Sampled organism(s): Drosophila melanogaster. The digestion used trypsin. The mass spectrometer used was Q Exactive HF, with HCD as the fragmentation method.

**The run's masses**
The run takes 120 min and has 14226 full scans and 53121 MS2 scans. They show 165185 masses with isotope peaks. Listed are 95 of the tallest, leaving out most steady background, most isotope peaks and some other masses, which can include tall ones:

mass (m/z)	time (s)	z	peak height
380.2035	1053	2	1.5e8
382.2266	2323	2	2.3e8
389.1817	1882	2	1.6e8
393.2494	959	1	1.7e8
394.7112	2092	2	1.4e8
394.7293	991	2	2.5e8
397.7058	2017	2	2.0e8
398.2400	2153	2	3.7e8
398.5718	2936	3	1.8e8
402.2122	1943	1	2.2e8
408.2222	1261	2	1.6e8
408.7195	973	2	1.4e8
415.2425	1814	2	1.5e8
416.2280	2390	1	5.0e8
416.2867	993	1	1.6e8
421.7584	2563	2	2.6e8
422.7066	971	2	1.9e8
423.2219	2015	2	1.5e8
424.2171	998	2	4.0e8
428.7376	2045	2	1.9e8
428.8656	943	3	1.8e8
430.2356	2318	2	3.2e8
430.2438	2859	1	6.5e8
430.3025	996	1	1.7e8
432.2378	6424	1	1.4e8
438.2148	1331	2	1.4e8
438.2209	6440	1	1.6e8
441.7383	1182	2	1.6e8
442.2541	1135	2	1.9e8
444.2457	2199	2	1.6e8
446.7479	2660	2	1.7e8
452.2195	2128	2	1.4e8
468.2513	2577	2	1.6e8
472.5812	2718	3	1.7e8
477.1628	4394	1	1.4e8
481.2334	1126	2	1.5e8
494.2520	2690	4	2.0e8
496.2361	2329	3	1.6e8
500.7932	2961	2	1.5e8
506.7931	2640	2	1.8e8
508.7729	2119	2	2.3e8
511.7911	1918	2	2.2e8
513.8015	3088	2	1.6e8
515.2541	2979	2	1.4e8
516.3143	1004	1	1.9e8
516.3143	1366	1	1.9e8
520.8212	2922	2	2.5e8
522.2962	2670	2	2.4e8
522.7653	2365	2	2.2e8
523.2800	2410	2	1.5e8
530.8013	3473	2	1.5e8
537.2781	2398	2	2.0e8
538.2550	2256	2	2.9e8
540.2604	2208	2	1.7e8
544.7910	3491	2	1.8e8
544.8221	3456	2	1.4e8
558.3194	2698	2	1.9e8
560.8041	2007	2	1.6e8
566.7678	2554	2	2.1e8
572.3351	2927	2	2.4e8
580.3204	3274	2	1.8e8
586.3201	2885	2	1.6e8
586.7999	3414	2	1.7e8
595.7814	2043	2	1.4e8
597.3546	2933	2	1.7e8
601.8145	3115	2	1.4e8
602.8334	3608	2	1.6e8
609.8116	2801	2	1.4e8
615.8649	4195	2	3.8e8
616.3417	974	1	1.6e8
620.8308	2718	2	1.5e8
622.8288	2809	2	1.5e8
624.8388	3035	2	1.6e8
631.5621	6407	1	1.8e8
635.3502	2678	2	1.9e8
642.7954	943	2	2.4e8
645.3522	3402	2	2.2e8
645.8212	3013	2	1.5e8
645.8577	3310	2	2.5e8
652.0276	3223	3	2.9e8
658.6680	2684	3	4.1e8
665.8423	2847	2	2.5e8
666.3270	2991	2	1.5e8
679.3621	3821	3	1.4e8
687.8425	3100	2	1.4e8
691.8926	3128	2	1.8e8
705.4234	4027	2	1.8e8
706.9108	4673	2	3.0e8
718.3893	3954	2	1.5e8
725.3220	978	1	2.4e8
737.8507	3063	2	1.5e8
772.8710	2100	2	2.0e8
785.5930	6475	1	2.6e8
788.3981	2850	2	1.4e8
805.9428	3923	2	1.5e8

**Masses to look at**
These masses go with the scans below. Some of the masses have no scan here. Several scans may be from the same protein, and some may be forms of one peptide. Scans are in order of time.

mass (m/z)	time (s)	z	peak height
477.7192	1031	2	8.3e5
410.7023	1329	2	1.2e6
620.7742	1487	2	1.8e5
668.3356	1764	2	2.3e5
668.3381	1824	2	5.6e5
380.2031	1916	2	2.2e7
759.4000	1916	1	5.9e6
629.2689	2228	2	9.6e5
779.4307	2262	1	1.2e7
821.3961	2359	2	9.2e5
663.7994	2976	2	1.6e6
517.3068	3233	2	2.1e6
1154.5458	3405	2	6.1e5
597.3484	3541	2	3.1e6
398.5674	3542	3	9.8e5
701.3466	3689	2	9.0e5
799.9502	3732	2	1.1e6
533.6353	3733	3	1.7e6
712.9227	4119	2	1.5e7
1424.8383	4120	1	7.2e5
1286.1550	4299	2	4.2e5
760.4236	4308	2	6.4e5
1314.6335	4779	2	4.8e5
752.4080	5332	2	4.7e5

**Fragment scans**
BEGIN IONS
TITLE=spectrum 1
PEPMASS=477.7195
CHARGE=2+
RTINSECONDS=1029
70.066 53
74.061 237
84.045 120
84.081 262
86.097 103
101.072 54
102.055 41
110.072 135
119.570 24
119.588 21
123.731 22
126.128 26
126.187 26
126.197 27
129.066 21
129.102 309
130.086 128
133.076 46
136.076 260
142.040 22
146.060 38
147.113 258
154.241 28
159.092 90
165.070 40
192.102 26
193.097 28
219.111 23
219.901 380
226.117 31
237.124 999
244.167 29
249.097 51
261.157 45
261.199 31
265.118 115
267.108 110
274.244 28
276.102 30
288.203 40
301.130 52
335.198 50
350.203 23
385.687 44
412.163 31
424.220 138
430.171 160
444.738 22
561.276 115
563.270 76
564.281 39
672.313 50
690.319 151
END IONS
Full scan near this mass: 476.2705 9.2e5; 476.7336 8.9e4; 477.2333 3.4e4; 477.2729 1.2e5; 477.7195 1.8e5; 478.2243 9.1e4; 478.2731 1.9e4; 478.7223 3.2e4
Marked peaks: 147.113 -> y1 +K, 261.157 -> y2 +N, 424.220 -> y3 +Y, 561.276 -> y4 +H, 690.319 -> y5 +E, 265.118 -> b2 +TY, 129.102 -> y1-H2O, 130.086 -> y1-NH3, 672.313 -> y5-H2O, 74.061 -> a1, 237.124 -> a2, 249.097 -> internal EH-H2O, 267.108 -> internal EH, 301.130 -> internal HY, 412.163 -> internal YEH-H2O, 430.171 -> internal YEH, 84.045 -> imm(E-H2O), 84.081 -> imm(K-NH3), 102.055 -> imm(E), 110.072 -> imm(H), 136.076 -> imm(Y)
Leading candidate: TYEHYNK
Probability: 99%
Runners-up: nothing close

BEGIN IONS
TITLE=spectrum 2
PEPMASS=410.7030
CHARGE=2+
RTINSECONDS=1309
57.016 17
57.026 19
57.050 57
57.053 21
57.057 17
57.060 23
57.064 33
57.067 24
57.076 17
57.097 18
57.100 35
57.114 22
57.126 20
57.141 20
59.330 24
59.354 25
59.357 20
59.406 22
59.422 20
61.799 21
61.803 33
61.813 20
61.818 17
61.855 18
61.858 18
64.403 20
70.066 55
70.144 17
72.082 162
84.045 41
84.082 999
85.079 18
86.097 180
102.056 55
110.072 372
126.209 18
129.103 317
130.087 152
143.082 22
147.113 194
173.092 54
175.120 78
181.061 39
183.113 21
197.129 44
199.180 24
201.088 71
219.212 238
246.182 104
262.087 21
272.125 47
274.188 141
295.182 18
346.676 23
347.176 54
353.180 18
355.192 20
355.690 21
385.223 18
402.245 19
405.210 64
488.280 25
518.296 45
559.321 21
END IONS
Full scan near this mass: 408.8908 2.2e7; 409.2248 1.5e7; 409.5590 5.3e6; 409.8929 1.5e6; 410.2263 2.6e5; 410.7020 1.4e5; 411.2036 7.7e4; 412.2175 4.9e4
Marked peaks: 175.120 -> y1 +R, 274.188 -> y2 +V, 488.280 -> y4 +VD, 559.321 -> y5 +A, 262.087 -> b2 +NM(+15.99), 72.082 -> imm(V)
Leading candidate: NM(+15.99)AVDVR
Probability: 90%
Runners-up: nothing close

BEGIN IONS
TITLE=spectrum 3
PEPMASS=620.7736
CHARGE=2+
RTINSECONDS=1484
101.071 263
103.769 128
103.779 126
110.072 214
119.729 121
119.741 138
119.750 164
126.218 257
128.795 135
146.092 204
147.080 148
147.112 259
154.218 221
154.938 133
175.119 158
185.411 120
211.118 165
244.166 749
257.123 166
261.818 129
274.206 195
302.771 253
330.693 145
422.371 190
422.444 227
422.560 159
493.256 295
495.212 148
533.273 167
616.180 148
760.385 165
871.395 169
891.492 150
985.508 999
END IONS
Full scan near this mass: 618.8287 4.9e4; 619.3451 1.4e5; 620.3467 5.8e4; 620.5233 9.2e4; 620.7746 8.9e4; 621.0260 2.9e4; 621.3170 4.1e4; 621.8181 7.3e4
Marked peaks: -
Leading candidate: not identified

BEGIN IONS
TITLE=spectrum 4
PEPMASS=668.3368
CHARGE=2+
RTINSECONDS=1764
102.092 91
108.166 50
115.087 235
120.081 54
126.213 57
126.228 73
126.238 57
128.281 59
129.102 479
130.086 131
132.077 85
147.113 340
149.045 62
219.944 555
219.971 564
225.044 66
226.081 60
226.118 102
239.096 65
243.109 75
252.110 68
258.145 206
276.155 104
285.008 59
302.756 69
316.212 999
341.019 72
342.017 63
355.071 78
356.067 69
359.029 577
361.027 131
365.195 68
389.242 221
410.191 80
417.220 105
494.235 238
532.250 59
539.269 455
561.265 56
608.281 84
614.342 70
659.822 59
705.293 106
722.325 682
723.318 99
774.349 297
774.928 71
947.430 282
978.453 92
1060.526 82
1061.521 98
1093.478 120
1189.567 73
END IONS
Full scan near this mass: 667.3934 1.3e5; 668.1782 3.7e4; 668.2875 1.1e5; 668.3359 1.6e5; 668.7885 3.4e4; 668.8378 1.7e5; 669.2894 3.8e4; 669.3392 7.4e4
Marked peaks: 147.113 -> y1 +K, 276.155 -> y2 +E, 389.242 -> y3 +L, 614.342 -> y5 +PQ, 252.110 -> b2 +GH(+57.02), 365.195 -> b3 +L, 494.235 -> b4 +E, 608.281 -> b5 +N, 722.325 -> b6 +N, 410.191 -> b7^2 +P, 947.430 -> b8 +Q, 1060.526 -> b9 +L, 1189.567 -> b10 +E, 129.102 -> y1-H2O, 130.086 -> y1-NH3, 258.145 -> y2-H2O, 705.293 -> b6-NH3, 659.822 -> precursor-NH3^2, 1061.521 -> b9 13C
Leading candidate: GH(+57.02)LENNPQLEK
Probability: 50%
Runners-up: (+57.02)-GHLENNPQLEK - 25%
The peaks do not settle the modification site.

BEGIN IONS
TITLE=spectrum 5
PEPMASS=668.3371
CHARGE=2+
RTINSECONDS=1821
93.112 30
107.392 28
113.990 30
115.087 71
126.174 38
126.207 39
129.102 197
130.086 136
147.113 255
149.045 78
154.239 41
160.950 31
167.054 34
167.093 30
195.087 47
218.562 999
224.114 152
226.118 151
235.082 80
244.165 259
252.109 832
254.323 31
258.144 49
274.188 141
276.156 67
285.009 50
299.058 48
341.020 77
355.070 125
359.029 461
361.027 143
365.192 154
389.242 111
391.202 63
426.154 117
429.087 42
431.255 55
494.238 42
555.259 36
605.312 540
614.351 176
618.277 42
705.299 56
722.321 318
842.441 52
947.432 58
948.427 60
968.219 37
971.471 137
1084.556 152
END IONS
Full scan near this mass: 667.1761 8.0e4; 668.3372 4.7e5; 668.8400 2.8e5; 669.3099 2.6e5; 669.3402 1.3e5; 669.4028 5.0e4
Marked peaks: 147.113 -> y1 +K, 276.156 -> y2 +E, 389.242 -> y3 +L, 614.351 -> y5 +PQ, 842.441 -> y7 +NN, 971.471 -> y8 +E, 1084.556 -> y9 +L, 252.109 -> b2 +GH(+57.02), 365.192 -> b3 +L, 494.238 -> b4 +E, 722.321 -> b6 +NN, 947.432 -> b8 +PQ, 129.102 -> y1-H2O, 130.086 -> y1-NH3, 258.144 -> y2-H2O, 705.299 -> b6-NH3, 224.114 -> a2, 948.427 -> b8 13C
Leading candidate: GH(+57.02)LENNPQLEK
Probability: 60%
Runners-up: (+57.02)-GHLENNPQLEK - 15%
The peaks do not settle the modification site.

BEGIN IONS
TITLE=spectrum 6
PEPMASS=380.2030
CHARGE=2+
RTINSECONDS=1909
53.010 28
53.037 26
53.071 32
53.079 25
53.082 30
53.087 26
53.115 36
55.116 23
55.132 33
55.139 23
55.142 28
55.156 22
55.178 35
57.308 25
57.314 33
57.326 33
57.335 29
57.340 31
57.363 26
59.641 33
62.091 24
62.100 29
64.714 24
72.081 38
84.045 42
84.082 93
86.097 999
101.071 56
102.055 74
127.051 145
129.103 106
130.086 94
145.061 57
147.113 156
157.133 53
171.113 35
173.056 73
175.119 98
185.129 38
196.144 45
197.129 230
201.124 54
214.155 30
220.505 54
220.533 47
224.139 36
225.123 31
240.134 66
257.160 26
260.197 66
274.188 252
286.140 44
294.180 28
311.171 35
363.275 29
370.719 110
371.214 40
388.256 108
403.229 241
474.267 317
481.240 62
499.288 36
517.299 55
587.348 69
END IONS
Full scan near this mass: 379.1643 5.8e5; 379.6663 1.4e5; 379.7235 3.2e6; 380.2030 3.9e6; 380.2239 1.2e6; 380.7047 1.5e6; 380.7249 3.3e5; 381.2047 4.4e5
Marked peaks: 175.119 -> y1 +R, 274.188 -> y2 +V, 403.229 -> y3 +E, 474.267 -> y4 +A, 587.348 -> y5 +L, 294.180 -> y5^2, 173.056 -> b2 +GD, 286.140 -> b3 +L, 257.160 -> y2-NH3, 145.061 -> a2, 157.133 -> internal LA-CO, 185.129 -> internal LA, 72.081 -> imm(V), 84.045 -> imm(E-H2O), 86.097 -> imm(L/I), 102.055 -> imm(E)
Leading candidate: GDLAEVR
Probability: 98%
Runners-up: nothing close

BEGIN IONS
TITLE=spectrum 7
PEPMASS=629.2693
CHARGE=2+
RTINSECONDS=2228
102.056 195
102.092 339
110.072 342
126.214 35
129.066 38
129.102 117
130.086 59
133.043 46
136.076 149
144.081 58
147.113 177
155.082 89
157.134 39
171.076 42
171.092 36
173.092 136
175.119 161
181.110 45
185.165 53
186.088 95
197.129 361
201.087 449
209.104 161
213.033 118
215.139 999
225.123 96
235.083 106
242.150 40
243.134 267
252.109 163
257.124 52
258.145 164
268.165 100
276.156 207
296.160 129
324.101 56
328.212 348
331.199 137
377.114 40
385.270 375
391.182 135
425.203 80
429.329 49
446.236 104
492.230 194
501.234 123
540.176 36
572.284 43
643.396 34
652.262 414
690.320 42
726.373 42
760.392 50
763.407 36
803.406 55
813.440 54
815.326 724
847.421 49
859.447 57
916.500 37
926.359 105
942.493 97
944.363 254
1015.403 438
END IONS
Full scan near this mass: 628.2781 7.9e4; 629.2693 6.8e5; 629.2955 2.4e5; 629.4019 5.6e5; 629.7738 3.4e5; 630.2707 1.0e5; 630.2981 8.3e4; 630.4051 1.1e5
Marked peaks: 147.113 -> y1 +K, 276.156 -> y2 +E, 391.182 -> y3 +D, 492.230 -> y4 +T, 652.262 -> y5 +C(+57.02), 815.326 -> y6 +Y, 944.363 -> y7 +E, 1015.403 -> y8 +A, 243.134 -> b2 +EL, 129.102 -> y1-H2O, 130.086 -> y1-NH3, 258.145 -> y2-H2O, 926.359 -> y7-H2O, 225.123 -> b2-H2O, 296.160 -> b3-H2O, 425.203 -> b4-H2O, 102.056 -> a1, 215.139 -> a2, 173.092 -> internal AE-CO, 201.087 -> internal AE, 324.101 -> internal YC(+57.02), 377.114 -> internal C(+57.02)TD, 540.176 -> internal YC(+57.02)TD, 133.043 -> imm(C(cam)), 136.076 -> imm(Y)
Leading candidate: ELAEYC(+57.02)TDEK
Probability: 99%
Runners-up: nothing close

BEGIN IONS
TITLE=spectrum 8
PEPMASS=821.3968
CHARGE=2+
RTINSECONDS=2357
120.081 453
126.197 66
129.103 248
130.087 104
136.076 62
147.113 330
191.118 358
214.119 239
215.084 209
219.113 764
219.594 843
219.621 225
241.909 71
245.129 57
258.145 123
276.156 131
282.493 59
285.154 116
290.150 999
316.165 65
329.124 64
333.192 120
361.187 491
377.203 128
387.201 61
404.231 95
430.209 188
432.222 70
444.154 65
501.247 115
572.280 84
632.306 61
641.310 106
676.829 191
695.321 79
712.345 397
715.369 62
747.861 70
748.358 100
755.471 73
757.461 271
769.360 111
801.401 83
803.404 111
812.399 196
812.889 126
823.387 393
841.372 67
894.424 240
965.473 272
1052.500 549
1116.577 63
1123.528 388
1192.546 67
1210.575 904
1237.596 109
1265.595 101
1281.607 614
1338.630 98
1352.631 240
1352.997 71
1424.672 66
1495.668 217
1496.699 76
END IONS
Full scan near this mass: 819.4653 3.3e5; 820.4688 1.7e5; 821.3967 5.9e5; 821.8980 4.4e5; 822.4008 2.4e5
Marked peaks: -
Leading candidate: none found

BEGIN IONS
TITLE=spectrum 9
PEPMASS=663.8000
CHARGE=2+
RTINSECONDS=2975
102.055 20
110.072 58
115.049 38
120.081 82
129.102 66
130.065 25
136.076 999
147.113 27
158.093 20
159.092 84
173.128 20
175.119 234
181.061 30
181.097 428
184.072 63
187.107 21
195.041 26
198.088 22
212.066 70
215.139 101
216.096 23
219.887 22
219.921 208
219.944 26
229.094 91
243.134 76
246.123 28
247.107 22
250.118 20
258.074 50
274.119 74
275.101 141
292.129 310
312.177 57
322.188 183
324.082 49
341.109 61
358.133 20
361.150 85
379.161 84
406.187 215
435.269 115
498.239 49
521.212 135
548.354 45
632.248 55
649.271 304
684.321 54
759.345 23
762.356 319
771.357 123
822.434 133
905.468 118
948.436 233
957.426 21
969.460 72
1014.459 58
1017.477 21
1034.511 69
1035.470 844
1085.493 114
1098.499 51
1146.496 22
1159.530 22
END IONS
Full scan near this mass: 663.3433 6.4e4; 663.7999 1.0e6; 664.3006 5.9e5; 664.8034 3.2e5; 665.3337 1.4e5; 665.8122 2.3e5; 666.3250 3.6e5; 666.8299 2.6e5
Marked peaks: 175.119 -> y1 +R, 406.187 -> y3 +AC(+57.02), 521.212 -> y4 +D, 649.271 -> y5 +Q, 762.356 -> y6 +I, 948.436 -> y7 +W, 1035.470 -> y8 +S, 292.129 -> b2 +YQ, 379.161 -> b3 +S, 158.093 -> y1-NH3, 632.248 -> y5-NH3, 1146.496 -> y9-NH3, 274.119 -> b2-H2O, 275.101 -> b2-NH3, 361.150 -> b3-H2O, 198.088 -> internal QS-H2O, 216.096 -> internal QS, 136.076 -> imm(Y), 159.092 -> imm(W)
Leading candidate: YQSWIQDAC(+57.02)R
Probability: 99%
Runners-up: nothing close

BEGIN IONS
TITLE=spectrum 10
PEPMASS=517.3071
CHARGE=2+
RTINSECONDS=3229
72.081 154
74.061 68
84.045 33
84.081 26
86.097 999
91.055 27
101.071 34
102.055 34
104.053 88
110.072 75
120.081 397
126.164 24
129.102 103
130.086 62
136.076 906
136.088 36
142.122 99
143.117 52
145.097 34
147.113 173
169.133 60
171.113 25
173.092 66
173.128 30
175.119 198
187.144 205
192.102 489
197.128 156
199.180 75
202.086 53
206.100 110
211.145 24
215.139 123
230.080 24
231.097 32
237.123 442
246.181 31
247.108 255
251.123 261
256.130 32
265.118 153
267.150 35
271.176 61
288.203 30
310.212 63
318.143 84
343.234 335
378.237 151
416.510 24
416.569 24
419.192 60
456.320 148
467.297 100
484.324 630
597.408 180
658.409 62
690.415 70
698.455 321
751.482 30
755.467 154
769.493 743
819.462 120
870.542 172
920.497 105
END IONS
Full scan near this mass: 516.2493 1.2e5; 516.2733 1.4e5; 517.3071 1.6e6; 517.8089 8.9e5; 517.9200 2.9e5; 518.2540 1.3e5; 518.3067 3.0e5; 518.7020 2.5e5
Marked peaks: 175.119 -> y1 +R, 288.203 -> y2 +L, 484.324 -> y4 +PV, 597.408 -> y5 +L, 698.455 -> y6 +T, 769.493 -> y7 +A, 870.542 -> y8 +T, 265.118 -> b2 +YT, 271.176 -> y2-NH3, 467.297 -> y4-NH3, 751.482 -> y7-H2O, 247.108 -> b2-H2O, 318.143 -> b3-H2O, 419.192 -> b4-H2O, 237.123 -> a2, 145.097 -> internal TA-CO, 169.133 -> internal PV-CO, 173.092 -> internal TA, 187.144 -> internal TL-CO, 197.128 -> internal PV, 211.145 -> internal LP, 215.139 -> internal TL, 310.212 -> internal LPV, 72.081 -> imm(V), 74.061 -> imm(T), 86.097 -> imm(L/I), 136.076 -> imm(Y)
Leading candidate: YTATLPVLR
Probability: 99%
Runners-up: nothing close

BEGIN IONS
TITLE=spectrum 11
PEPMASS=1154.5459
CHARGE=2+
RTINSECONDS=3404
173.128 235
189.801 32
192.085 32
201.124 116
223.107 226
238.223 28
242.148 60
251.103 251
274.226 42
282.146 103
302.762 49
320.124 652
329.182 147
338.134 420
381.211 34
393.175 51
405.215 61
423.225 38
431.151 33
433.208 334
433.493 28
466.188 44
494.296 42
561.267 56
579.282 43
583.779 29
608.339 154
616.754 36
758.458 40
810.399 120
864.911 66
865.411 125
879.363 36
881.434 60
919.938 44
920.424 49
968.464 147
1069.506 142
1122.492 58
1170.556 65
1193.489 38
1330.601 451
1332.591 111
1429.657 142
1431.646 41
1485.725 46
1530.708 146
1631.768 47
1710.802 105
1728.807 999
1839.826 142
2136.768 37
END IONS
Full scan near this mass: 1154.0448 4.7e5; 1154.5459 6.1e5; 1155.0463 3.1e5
Marked peaks: 494.296 -> y4, 608.339 -> y5 +N, 810.399 -> y7 +SD, 881.434 -> y8 +A, 968.464 -> y9 +S, 1069.506 -> y10 +T, 1170.556 -> y11 +T, 1330.601 -> y12 +C(+57.02), 1429.657 -> y13 +V, 1530.708 -> y14 +T, 1631.768 -> y15 +T, 1728.807 -> y16 +P, 864.911 -> y16^2, 251.103 -> b2 +SY, 338.134 -> b3 +S, 579.282 -> b5 +IQ, 1710.802 -> y16-H2O, 1839.826 -> y17-NH3, 919.938 -> y17-H2O^2, 920.424 -> y17-NH3^2, 320.124 -> b3-H2O, 433.208 -> b4-H2O, 561.267 -> b5-H2O, 223.107 -> a2, 173.128 -> internal SI-CO, 201.124 -> internal SI, 242.148 -> internal IQ, 329.182 -> internal SIQ, 865.411 -> y16^2 13C
Leading candidate: SYSIQPTTVC(+57.02)TTSASDNSFIK isolated at M+1
Probability: 99%
Runners-up: nothing close

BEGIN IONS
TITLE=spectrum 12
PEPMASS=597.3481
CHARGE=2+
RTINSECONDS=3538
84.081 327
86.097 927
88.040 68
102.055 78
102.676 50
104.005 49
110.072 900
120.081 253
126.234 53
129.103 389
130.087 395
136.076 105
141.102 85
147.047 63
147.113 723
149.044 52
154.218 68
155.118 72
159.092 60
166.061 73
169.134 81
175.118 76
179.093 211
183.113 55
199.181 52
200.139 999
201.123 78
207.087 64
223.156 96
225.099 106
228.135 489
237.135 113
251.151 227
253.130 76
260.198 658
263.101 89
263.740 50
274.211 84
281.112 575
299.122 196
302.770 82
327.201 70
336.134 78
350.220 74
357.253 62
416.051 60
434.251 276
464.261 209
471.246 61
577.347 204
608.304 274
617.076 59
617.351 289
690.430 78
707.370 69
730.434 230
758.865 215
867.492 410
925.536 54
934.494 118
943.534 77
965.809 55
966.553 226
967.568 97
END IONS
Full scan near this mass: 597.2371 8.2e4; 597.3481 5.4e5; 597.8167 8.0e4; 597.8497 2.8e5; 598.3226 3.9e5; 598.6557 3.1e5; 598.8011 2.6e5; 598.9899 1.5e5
Marked peaks: 147.113 -> y1 +K, 260.198 -> y2 +I, 617.351 -> y5 +LED, 730.434 -> y6 +I, 867.492 -> y7 +H, 434.251 -> y7^2, 966.553 -> y8 +V, 228.135 -> b2 +NI, 327.201 -> b3 +V, 464.261 -> b4 +H, 577.347 -> b5 +I, 690.430 -> b6 +L, 934.494 -> b8 +ED, 129.103 -> y1-H2O, 130.087 -> y1-NH3, 200.139 -> a2, 223.156 -> internal HI-CO, 237.135 -> internal VH, 251.151 -> internal HI, 350.220 -> internal IVH, 471.246 -> internal ILED, 84.081 -> imm(K-NH3), 86.097 -> imm(L/I), 88.040 -> imm(D), 102.055 -> imm(E), 110.072 -> imm(H)
Leading candidate: NIVHILEDIK
Probability: 99%
Runners-up: nothing close

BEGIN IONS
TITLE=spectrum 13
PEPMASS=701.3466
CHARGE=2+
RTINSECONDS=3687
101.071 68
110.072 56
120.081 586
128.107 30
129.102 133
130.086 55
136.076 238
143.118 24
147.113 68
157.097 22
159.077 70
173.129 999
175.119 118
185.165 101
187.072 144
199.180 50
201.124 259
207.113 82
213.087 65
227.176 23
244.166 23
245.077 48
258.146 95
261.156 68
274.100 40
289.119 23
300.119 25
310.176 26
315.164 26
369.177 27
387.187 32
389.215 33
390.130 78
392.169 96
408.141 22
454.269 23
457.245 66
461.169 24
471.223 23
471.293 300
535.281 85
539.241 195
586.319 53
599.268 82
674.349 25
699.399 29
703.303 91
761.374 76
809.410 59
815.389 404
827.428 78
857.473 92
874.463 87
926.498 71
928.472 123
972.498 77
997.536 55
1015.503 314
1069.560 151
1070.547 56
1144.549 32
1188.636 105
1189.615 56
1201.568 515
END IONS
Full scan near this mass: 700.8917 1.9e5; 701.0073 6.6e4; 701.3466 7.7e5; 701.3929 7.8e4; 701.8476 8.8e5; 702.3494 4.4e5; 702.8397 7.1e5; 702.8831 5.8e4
Marked peaks: 175.119 -> y1 +R, 392.169 -> y3 +GC(+57.02), 539.241 -> y4 +F, 815.389 -> y6 +LY, 928.472 -> y7 +I, 1015.503 -> y8 +S, 1144.549 -> y9 +E, 1201.568 -> y10 +G, 201.124 -> b2 +TV, 258.146 -> b3 +G, 387.187 -> b4 +E, 369.177 -> b4-H2O, 173.129 -> a2, 129.102 -> internal VG-CO, 157.097 -> internal VG, 159.077 -> internal GE-CO, 187.072 -> internal GE, 199.180 -> internal IL-CO, 227.176 -> internal IL, 120.081 -> imm(F), 136.076 -> imm(Y)
Leading candidate: TVGESILYFGC(+57.02)R
Probability: 99%
Runners-up: nothing close
Likely co-fragmented peptide: LVGSGILSVADVDR [z=2] - 389.215 -> y3, 674.349 -> y6, 761.374 -> y7, 874.463 -> y8

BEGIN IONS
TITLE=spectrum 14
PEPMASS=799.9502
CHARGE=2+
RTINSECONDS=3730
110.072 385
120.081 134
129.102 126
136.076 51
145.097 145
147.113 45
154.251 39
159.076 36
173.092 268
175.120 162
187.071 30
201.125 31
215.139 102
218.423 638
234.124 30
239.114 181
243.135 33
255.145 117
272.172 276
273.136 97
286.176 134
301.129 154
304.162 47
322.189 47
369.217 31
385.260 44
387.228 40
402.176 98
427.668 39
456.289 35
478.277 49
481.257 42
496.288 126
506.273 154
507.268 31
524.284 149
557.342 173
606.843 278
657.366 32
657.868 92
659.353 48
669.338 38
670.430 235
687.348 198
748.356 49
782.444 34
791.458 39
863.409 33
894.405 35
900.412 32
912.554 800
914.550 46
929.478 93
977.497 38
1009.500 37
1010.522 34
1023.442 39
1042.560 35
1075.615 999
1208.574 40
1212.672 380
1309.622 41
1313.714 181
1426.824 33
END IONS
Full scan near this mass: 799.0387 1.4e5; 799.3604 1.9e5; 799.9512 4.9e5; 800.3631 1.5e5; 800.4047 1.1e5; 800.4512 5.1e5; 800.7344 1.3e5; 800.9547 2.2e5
Marked peaks: 175.120 -> y1 +R, 272.172 -> y2 +P, 385.260 -> y3 +I, 456.289 -> y4 +A, 557.342 -> y5 +T, 670.430 -> y6 +I, 912.554 -> y8 +LE, 1075.615 -> y9 +Y, 1212.672 -> y10 +H, 606.843 -> y10^2, 1313.714 -> y11 +T, 657.366 -> y11^2, 1426.824 -> y12 +L, 173.092 -> b2 +TA, 286.176 -> b3 +L, 387.228 -> b4 +T, 524.284 -> b5 +H, 687.348 -> b6 +Y, 929.478 -> b8 +LE, 1042.560 -> b9 +I, 255.145 -> y2-NH3, 782.444 -> y7-NH3, 369.217 -> b4-H2O, 506.273 -> b5-H2O, 669.338 -> b6-H2O, 145.097 -> a2, 496.288 -> a5, 659.353 -> a6, 215.139 -> internal LT, 239.114 -> internal TH, 243.135 -> internal LE, 273.136 -> internal HY-CO, 301.129 -> internal HY, 402.176 -> internal THY, 110.072 -> imm(H), 136.076 -> imm(Y)
Leading candidate: TALTHYLEITAIPR
Probability: 99%
Runners-up: nothing close

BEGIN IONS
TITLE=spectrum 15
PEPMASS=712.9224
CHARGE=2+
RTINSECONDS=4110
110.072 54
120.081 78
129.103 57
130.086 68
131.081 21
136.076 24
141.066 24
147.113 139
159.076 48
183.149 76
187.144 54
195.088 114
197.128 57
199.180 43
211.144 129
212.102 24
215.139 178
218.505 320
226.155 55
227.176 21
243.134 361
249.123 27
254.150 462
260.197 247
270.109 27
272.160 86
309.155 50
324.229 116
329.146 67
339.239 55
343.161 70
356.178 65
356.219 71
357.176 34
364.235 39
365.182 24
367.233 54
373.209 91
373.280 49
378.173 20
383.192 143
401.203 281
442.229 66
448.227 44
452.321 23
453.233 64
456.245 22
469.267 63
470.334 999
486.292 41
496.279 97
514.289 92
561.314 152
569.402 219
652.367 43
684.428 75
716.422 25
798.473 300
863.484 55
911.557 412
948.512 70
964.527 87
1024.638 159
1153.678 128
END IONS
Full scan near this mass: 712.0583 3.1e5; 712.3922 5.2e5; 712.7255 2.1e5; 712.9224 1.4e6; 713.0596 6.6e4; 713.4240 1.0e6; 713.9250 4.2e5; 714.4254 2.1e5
Marked peaks: 147.113 -> y1 +K, 260.197 -> y2 +L, 373.280 -> y3 +I, 470.334 -> y4 +P, 569.402 -> y5 +V, 684.428 -> y6 +D, 798.473 -> y7 +N, 911.557 -> y8 +I, 1024.638 -> y9 +I, 1153.678 -> y10 +E, 159.076 -> b2 +GT, 272.160 -> b3 +I, 401.203 -> b4 +E, 514.289 -> b5 +I, 129.103 -> y1-H2O, 130.086 -> y1-NH3, 452.321 -> y4-H2O, 141.066 -> b2-H2O, 254.150 -> b3-H2O, 383.192 -> b4-H2O, 496.279 -> b5-H2O, 131.081 -> a2, 373.209 -> a4, 486.292 -> a5, 183.149 -> internal PI-CO, 187.144 -> internal TI-CO, 197.128 -> internal VP, 199.180 -> internal II-CO, 211.144 -> internal PI, 215.139 -> internal TI, 227.176 -> internal II, 243.134 -> internal IE, 324.229 -> internal PIL, 329.146 -> internal NDV, 343.161 -> internal IND, 356.219 -> internal IEI, 442.229 -> internal INDV, 456.245 -> internal IIND
Leading candidate: GTIEIINDVPILK
Probability: 99%
Runners-up: nothing close

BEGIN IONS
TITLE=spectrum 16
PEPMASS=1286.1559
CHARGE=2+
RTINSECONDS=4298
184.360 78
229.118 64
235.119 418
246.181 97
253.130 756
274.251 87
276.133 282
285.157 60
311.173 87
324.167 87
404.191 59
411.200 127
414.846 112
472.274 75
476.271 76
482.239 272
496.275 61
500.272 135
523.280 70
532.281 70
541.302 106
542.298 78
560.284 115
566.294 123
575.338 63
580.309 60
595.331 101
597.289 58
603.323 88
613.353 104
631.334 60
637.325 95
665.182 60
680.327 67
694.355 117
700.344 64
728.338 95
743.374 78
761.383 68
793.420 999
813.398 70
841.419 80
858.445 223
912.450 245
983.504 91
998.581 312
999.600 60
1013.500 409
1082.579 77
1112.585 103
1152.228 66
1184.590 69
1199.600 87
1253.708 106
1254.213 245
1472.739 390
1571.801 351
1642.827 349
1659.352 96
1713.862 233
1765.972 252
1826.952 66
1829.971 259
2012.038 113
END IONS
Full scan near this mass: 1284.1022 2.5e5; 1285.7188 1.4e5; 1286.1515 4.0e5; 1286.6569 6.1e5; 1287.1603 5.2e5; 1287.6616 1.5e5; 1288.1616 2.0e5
Marked peaks: 253.130 -> y2 +PH, 324.167 -> y3 +A, 411.200 -> y4 +S, 482.239 -> y5 +A, 595.331 -> y6 +I, 793.420 -> y8 +PT, 1013.500 -> y10 +GY, 1112.585 -> y11 +V, 1199.600 -> y12 +S, 1472.739 -> y14 +C(+57.02)L, 1571.801 -> y15 +V, 1642.827 -> y16 +A, 1713.862 -> y17 +A, 1826.952 -> y18 +L, 2012.038 -> y20 +AN, 276.133 -> b2 +FQ, 404.191 -> b3 +Q, 560.284 -> b5 +GV, 858.445 -> b8 +ANL, 235.119 -> y2-H2O, 728.338 -> b7-NH3, 841.419 -> b8-NH3, 912.450 -> b9-NH3, 983.504 -> b10-NH3, 1082.579 -> b11-NH3, 285.157 -> internal QGV, 541.302 -> internal PTIASA
Leading candidate: FQQGVANLAAVC(+57.02)LSVGYPTIASAPH
Probability: 99%
Runners-up: nothing close

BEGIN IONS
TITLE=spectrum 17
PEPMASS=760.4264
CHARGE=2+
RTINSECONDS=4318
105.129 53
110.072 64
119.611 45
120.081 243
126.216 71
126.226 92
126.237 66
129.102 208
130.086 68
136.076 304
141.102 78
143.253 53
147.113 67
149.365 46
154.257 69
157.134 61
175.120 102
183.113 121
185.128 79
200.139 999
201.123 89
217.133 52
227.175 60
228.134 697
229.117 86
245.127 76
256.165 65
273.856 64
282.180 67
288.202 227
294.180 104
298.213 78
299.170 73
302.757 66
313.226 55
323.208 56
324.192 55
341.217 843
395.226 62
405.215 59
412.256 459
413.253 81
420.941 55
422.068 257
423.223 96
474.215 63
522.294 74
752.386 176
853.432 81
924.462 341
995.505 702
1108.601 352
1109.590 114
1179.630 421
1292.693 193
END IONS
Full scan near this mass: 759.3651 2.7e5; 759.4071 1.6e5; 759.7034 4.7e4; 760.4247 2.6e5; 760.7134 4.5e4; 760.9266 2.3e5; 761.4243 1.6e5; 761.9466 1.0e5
Marked peaks: 147.113 -> y1 +K, 294.180 -> y2 +F, 423.223 -> y3 +E, 522.294 -> y4 +V, 752.386 -> y6 +TE, 853.432 -> y7 +T, 924.462 -> y8 +A, 995.505 -> y9 +A, 1108.601 -> y10 +I, 1179.630 -> y11 +A, 1292.693 -> y12 +L, 228.134 -> b2 +NL, 341.217 -> b3 +L, 412.256 -> b4 +A, 129.102 -> y1-H2O, 130.086 -> y1-NH3, 405.215 -> y3-H2O, 323.208 -> b3-H2O, 324.192 -> b3-NH3, 395.226 -> b4-NH3, 200.139 -> a2, 313.226 -> a3, 157.134 -> internal LA-CO, 185.128 -> internal LA, 201.123 -> internal EV-CO, 227.175 -> internal LL, 229.117 -> internal EV, 256.165 -> internal AIA, 298.213 -> internal LLA, 120.081 -> imm(F)
Leading candidate: NLLAIAATTEVEFK
Probability: 99%
Runners-up: nothing close

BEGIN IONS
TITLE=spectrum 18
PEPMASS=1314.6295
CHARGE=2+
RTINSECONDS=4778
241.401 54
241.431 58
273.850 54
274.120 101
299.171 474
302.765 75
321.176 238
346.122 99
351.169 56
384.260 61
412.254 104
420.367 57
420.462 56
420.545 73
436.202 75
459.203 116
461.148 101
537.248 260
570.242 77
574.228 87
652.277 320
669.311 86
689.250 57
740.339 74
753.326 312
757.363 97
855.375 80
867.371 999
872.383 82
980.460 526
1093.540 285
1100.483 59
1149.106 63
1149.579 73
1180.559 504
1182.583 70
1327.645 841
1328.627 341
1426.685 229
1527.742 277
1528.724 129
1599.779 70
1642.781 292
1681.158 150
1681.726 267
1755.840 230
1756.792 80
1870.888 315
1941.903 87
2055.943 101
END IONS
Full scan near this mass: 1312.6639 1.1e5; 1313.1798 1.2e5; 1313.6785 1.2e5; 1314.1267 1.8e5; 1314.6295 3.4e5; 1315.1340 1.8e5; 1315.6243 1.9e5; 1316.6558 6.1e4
Marked peaks: 321.176 -> y3 +SSK, 436.202 -> y4 +D, 537.248 -> y5 +T, 652.277 -> y6 +D, 753.326 -> y7 +T, 867.371 -> y8 +N, 980.460 -> y9 +I, 1093.540 -> y10 +L, 1180.559 -> y11 +S, 1327.645 -> y12 +F, 1426.685 -> y13 +V, 1527.742 -> y14 +T, 1642.781 -> y15 +D, 1755.840 -> y16 +L, 1870.888 -> y17 +D, 1941.903 -> y18 +A, 2055.943 -> y19 +N, 299.171 -> b3 +LGQ, 412.254 -> b4 +L, 757.363 -> b7 +C(+57.02)NA, 872.383 -> b8 +D, 1100.483 -> b10 +LD, 669.311 -> b6-NH3, 740.339 -> b7-NH3, 855.375 -> b8-NH3, 384.260 -> a4, 274.120 -> internal LC(+57.02), 459.203 -> internal GQLC(+57.02)
Leading candidate: LGQLC(+57.02)NADLDTVFSLINTDTDSSK isolated at M+1
Probability: 99%
Runners-up: nothing close

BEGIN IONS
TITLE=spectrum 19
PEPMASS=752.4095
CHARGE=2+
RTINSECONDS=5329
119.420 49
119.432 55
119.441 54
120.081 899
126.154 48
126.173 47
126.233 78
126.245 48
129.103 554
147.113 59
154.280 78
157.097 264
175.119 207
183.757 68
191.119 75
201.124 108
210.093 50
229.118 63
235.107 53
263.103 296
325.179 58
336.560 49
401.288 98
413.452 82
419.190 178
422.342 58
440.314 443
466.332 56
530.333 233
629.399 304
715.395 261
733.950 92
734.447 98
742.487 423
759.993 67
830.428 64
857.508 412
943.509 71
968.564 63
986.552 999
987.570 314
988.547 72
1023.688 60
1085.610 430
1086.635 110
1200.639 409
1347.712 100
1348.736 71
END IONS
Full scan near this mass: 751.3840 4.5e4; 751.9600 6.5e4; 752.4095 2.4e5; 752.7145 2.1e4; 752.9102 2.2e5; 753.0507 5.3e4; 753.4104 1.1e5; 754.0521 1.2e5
Marked peaks: 175.119 -> y1 +R, 401.288 -> y3 +LL, 530.333 -> y4 +E, 629.399 -> y5 +V, 742.487 -> y6 +L, 857.508 -> y7 +D, 986.552 -> y8 +E, 1085.610 -> y9 +V, 1200.639 -> y10 +D, 1347.712 -> y11 +F, 157.097 -> b2 +GV, 419.190 -> b4 +FD, 129.103 -> a2, 201.124 -> internal VE-CO, 229.118 -> internal VE, 235.107 -> internal FD-CO, 263.103 -> internal FD, 120.081 -> imm(F)
Leading candidate: GVFDVEDLVELLR
Probability: 99%
Runners-up: nothing close

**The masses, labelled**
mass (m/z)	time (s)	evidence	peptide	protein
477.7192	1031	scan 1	TYEHYNK	Cpr
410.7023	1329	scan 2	NM(+15.99)AVDVR	Cpr
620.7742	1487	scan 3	unassigned	-
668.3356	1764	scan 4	GH(+57.02)LENNPQLEK (only a guess)	RpLP0, if the peptide is right
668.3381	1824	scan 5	GH(+57.02)LENNPQLEK (uncertain)	RpLP0, if the peptide is right
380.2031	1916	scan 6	GDLAEVR	RpLP0
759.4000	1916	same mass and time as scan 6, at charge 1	GDLAEVR	RpLP0
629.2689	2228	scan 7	ELAEYC(+57.02)TDEK	Cpr
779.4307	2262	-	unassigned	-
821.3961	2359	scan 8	unassigned	-
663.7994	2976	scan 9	YQSWIQDAC(+57.02)R	Cpr
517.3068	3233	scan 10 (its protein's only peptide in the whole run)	YTATLPVLR	Npc2a (rests on one peptide)
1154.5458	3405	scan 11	SYSIQPTTVC(+57.02)TTSASDNSFIK isolated at M+1	Cpr
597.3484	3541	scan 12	NIVHILEDIK	Cpr
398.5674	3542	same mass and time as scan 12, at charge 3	NIVHILEDIK	Cpr
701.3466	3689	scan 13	TVGESILYFGC(+57.02)R	Cpr
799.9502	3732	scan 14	TALTHYLEITAIPR	Cpr
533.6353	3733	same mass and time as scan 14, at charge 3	TALTHYLEITAIPR	Cpr
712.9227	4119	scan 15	GTIEIINDVPILK	RpLP0
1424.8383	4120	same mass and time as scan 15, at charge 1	GTIEIINDVPILK	RpLP0
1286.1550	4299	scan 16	FQQGVANLAAVC(+57.02)LSVGYPTIASAPH	RpLP0
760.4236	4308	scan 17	NLLAIAATTEVEFK	RpLP0
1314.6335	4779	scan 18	LGQLC(+57.02)NADLDTVFSLINTDTDSSK isolated at M+1	Cpr
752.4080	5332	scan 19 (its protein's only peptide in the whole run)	GVFDVEDLVELLR	Mitochondrial assembly of ribosomal large subunit protein 1 (Q9W0F9) (rests on one peptide)

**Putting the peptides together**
- Scans 1, 2, 7, 9, 11, 12, 13, 14 and 18: 9 peptides of NADPH--cytochrome P450 reductase (Cpr, Q27597). These scans cover residues 55-75, 181-187, 338-361, 373-386, 392-401, 420-439, 558-569 and 636-642 of its 679 residues.
- Scans 6, 15, 16 and 17: 4 peptides of Large ribosomal subunit protein uL10 (RpLP0, P19889). These scans cover residues 93-99, 150-162, 215-239 and 247-260 of its 317 residues. Scans 4 and 5 may belong here too.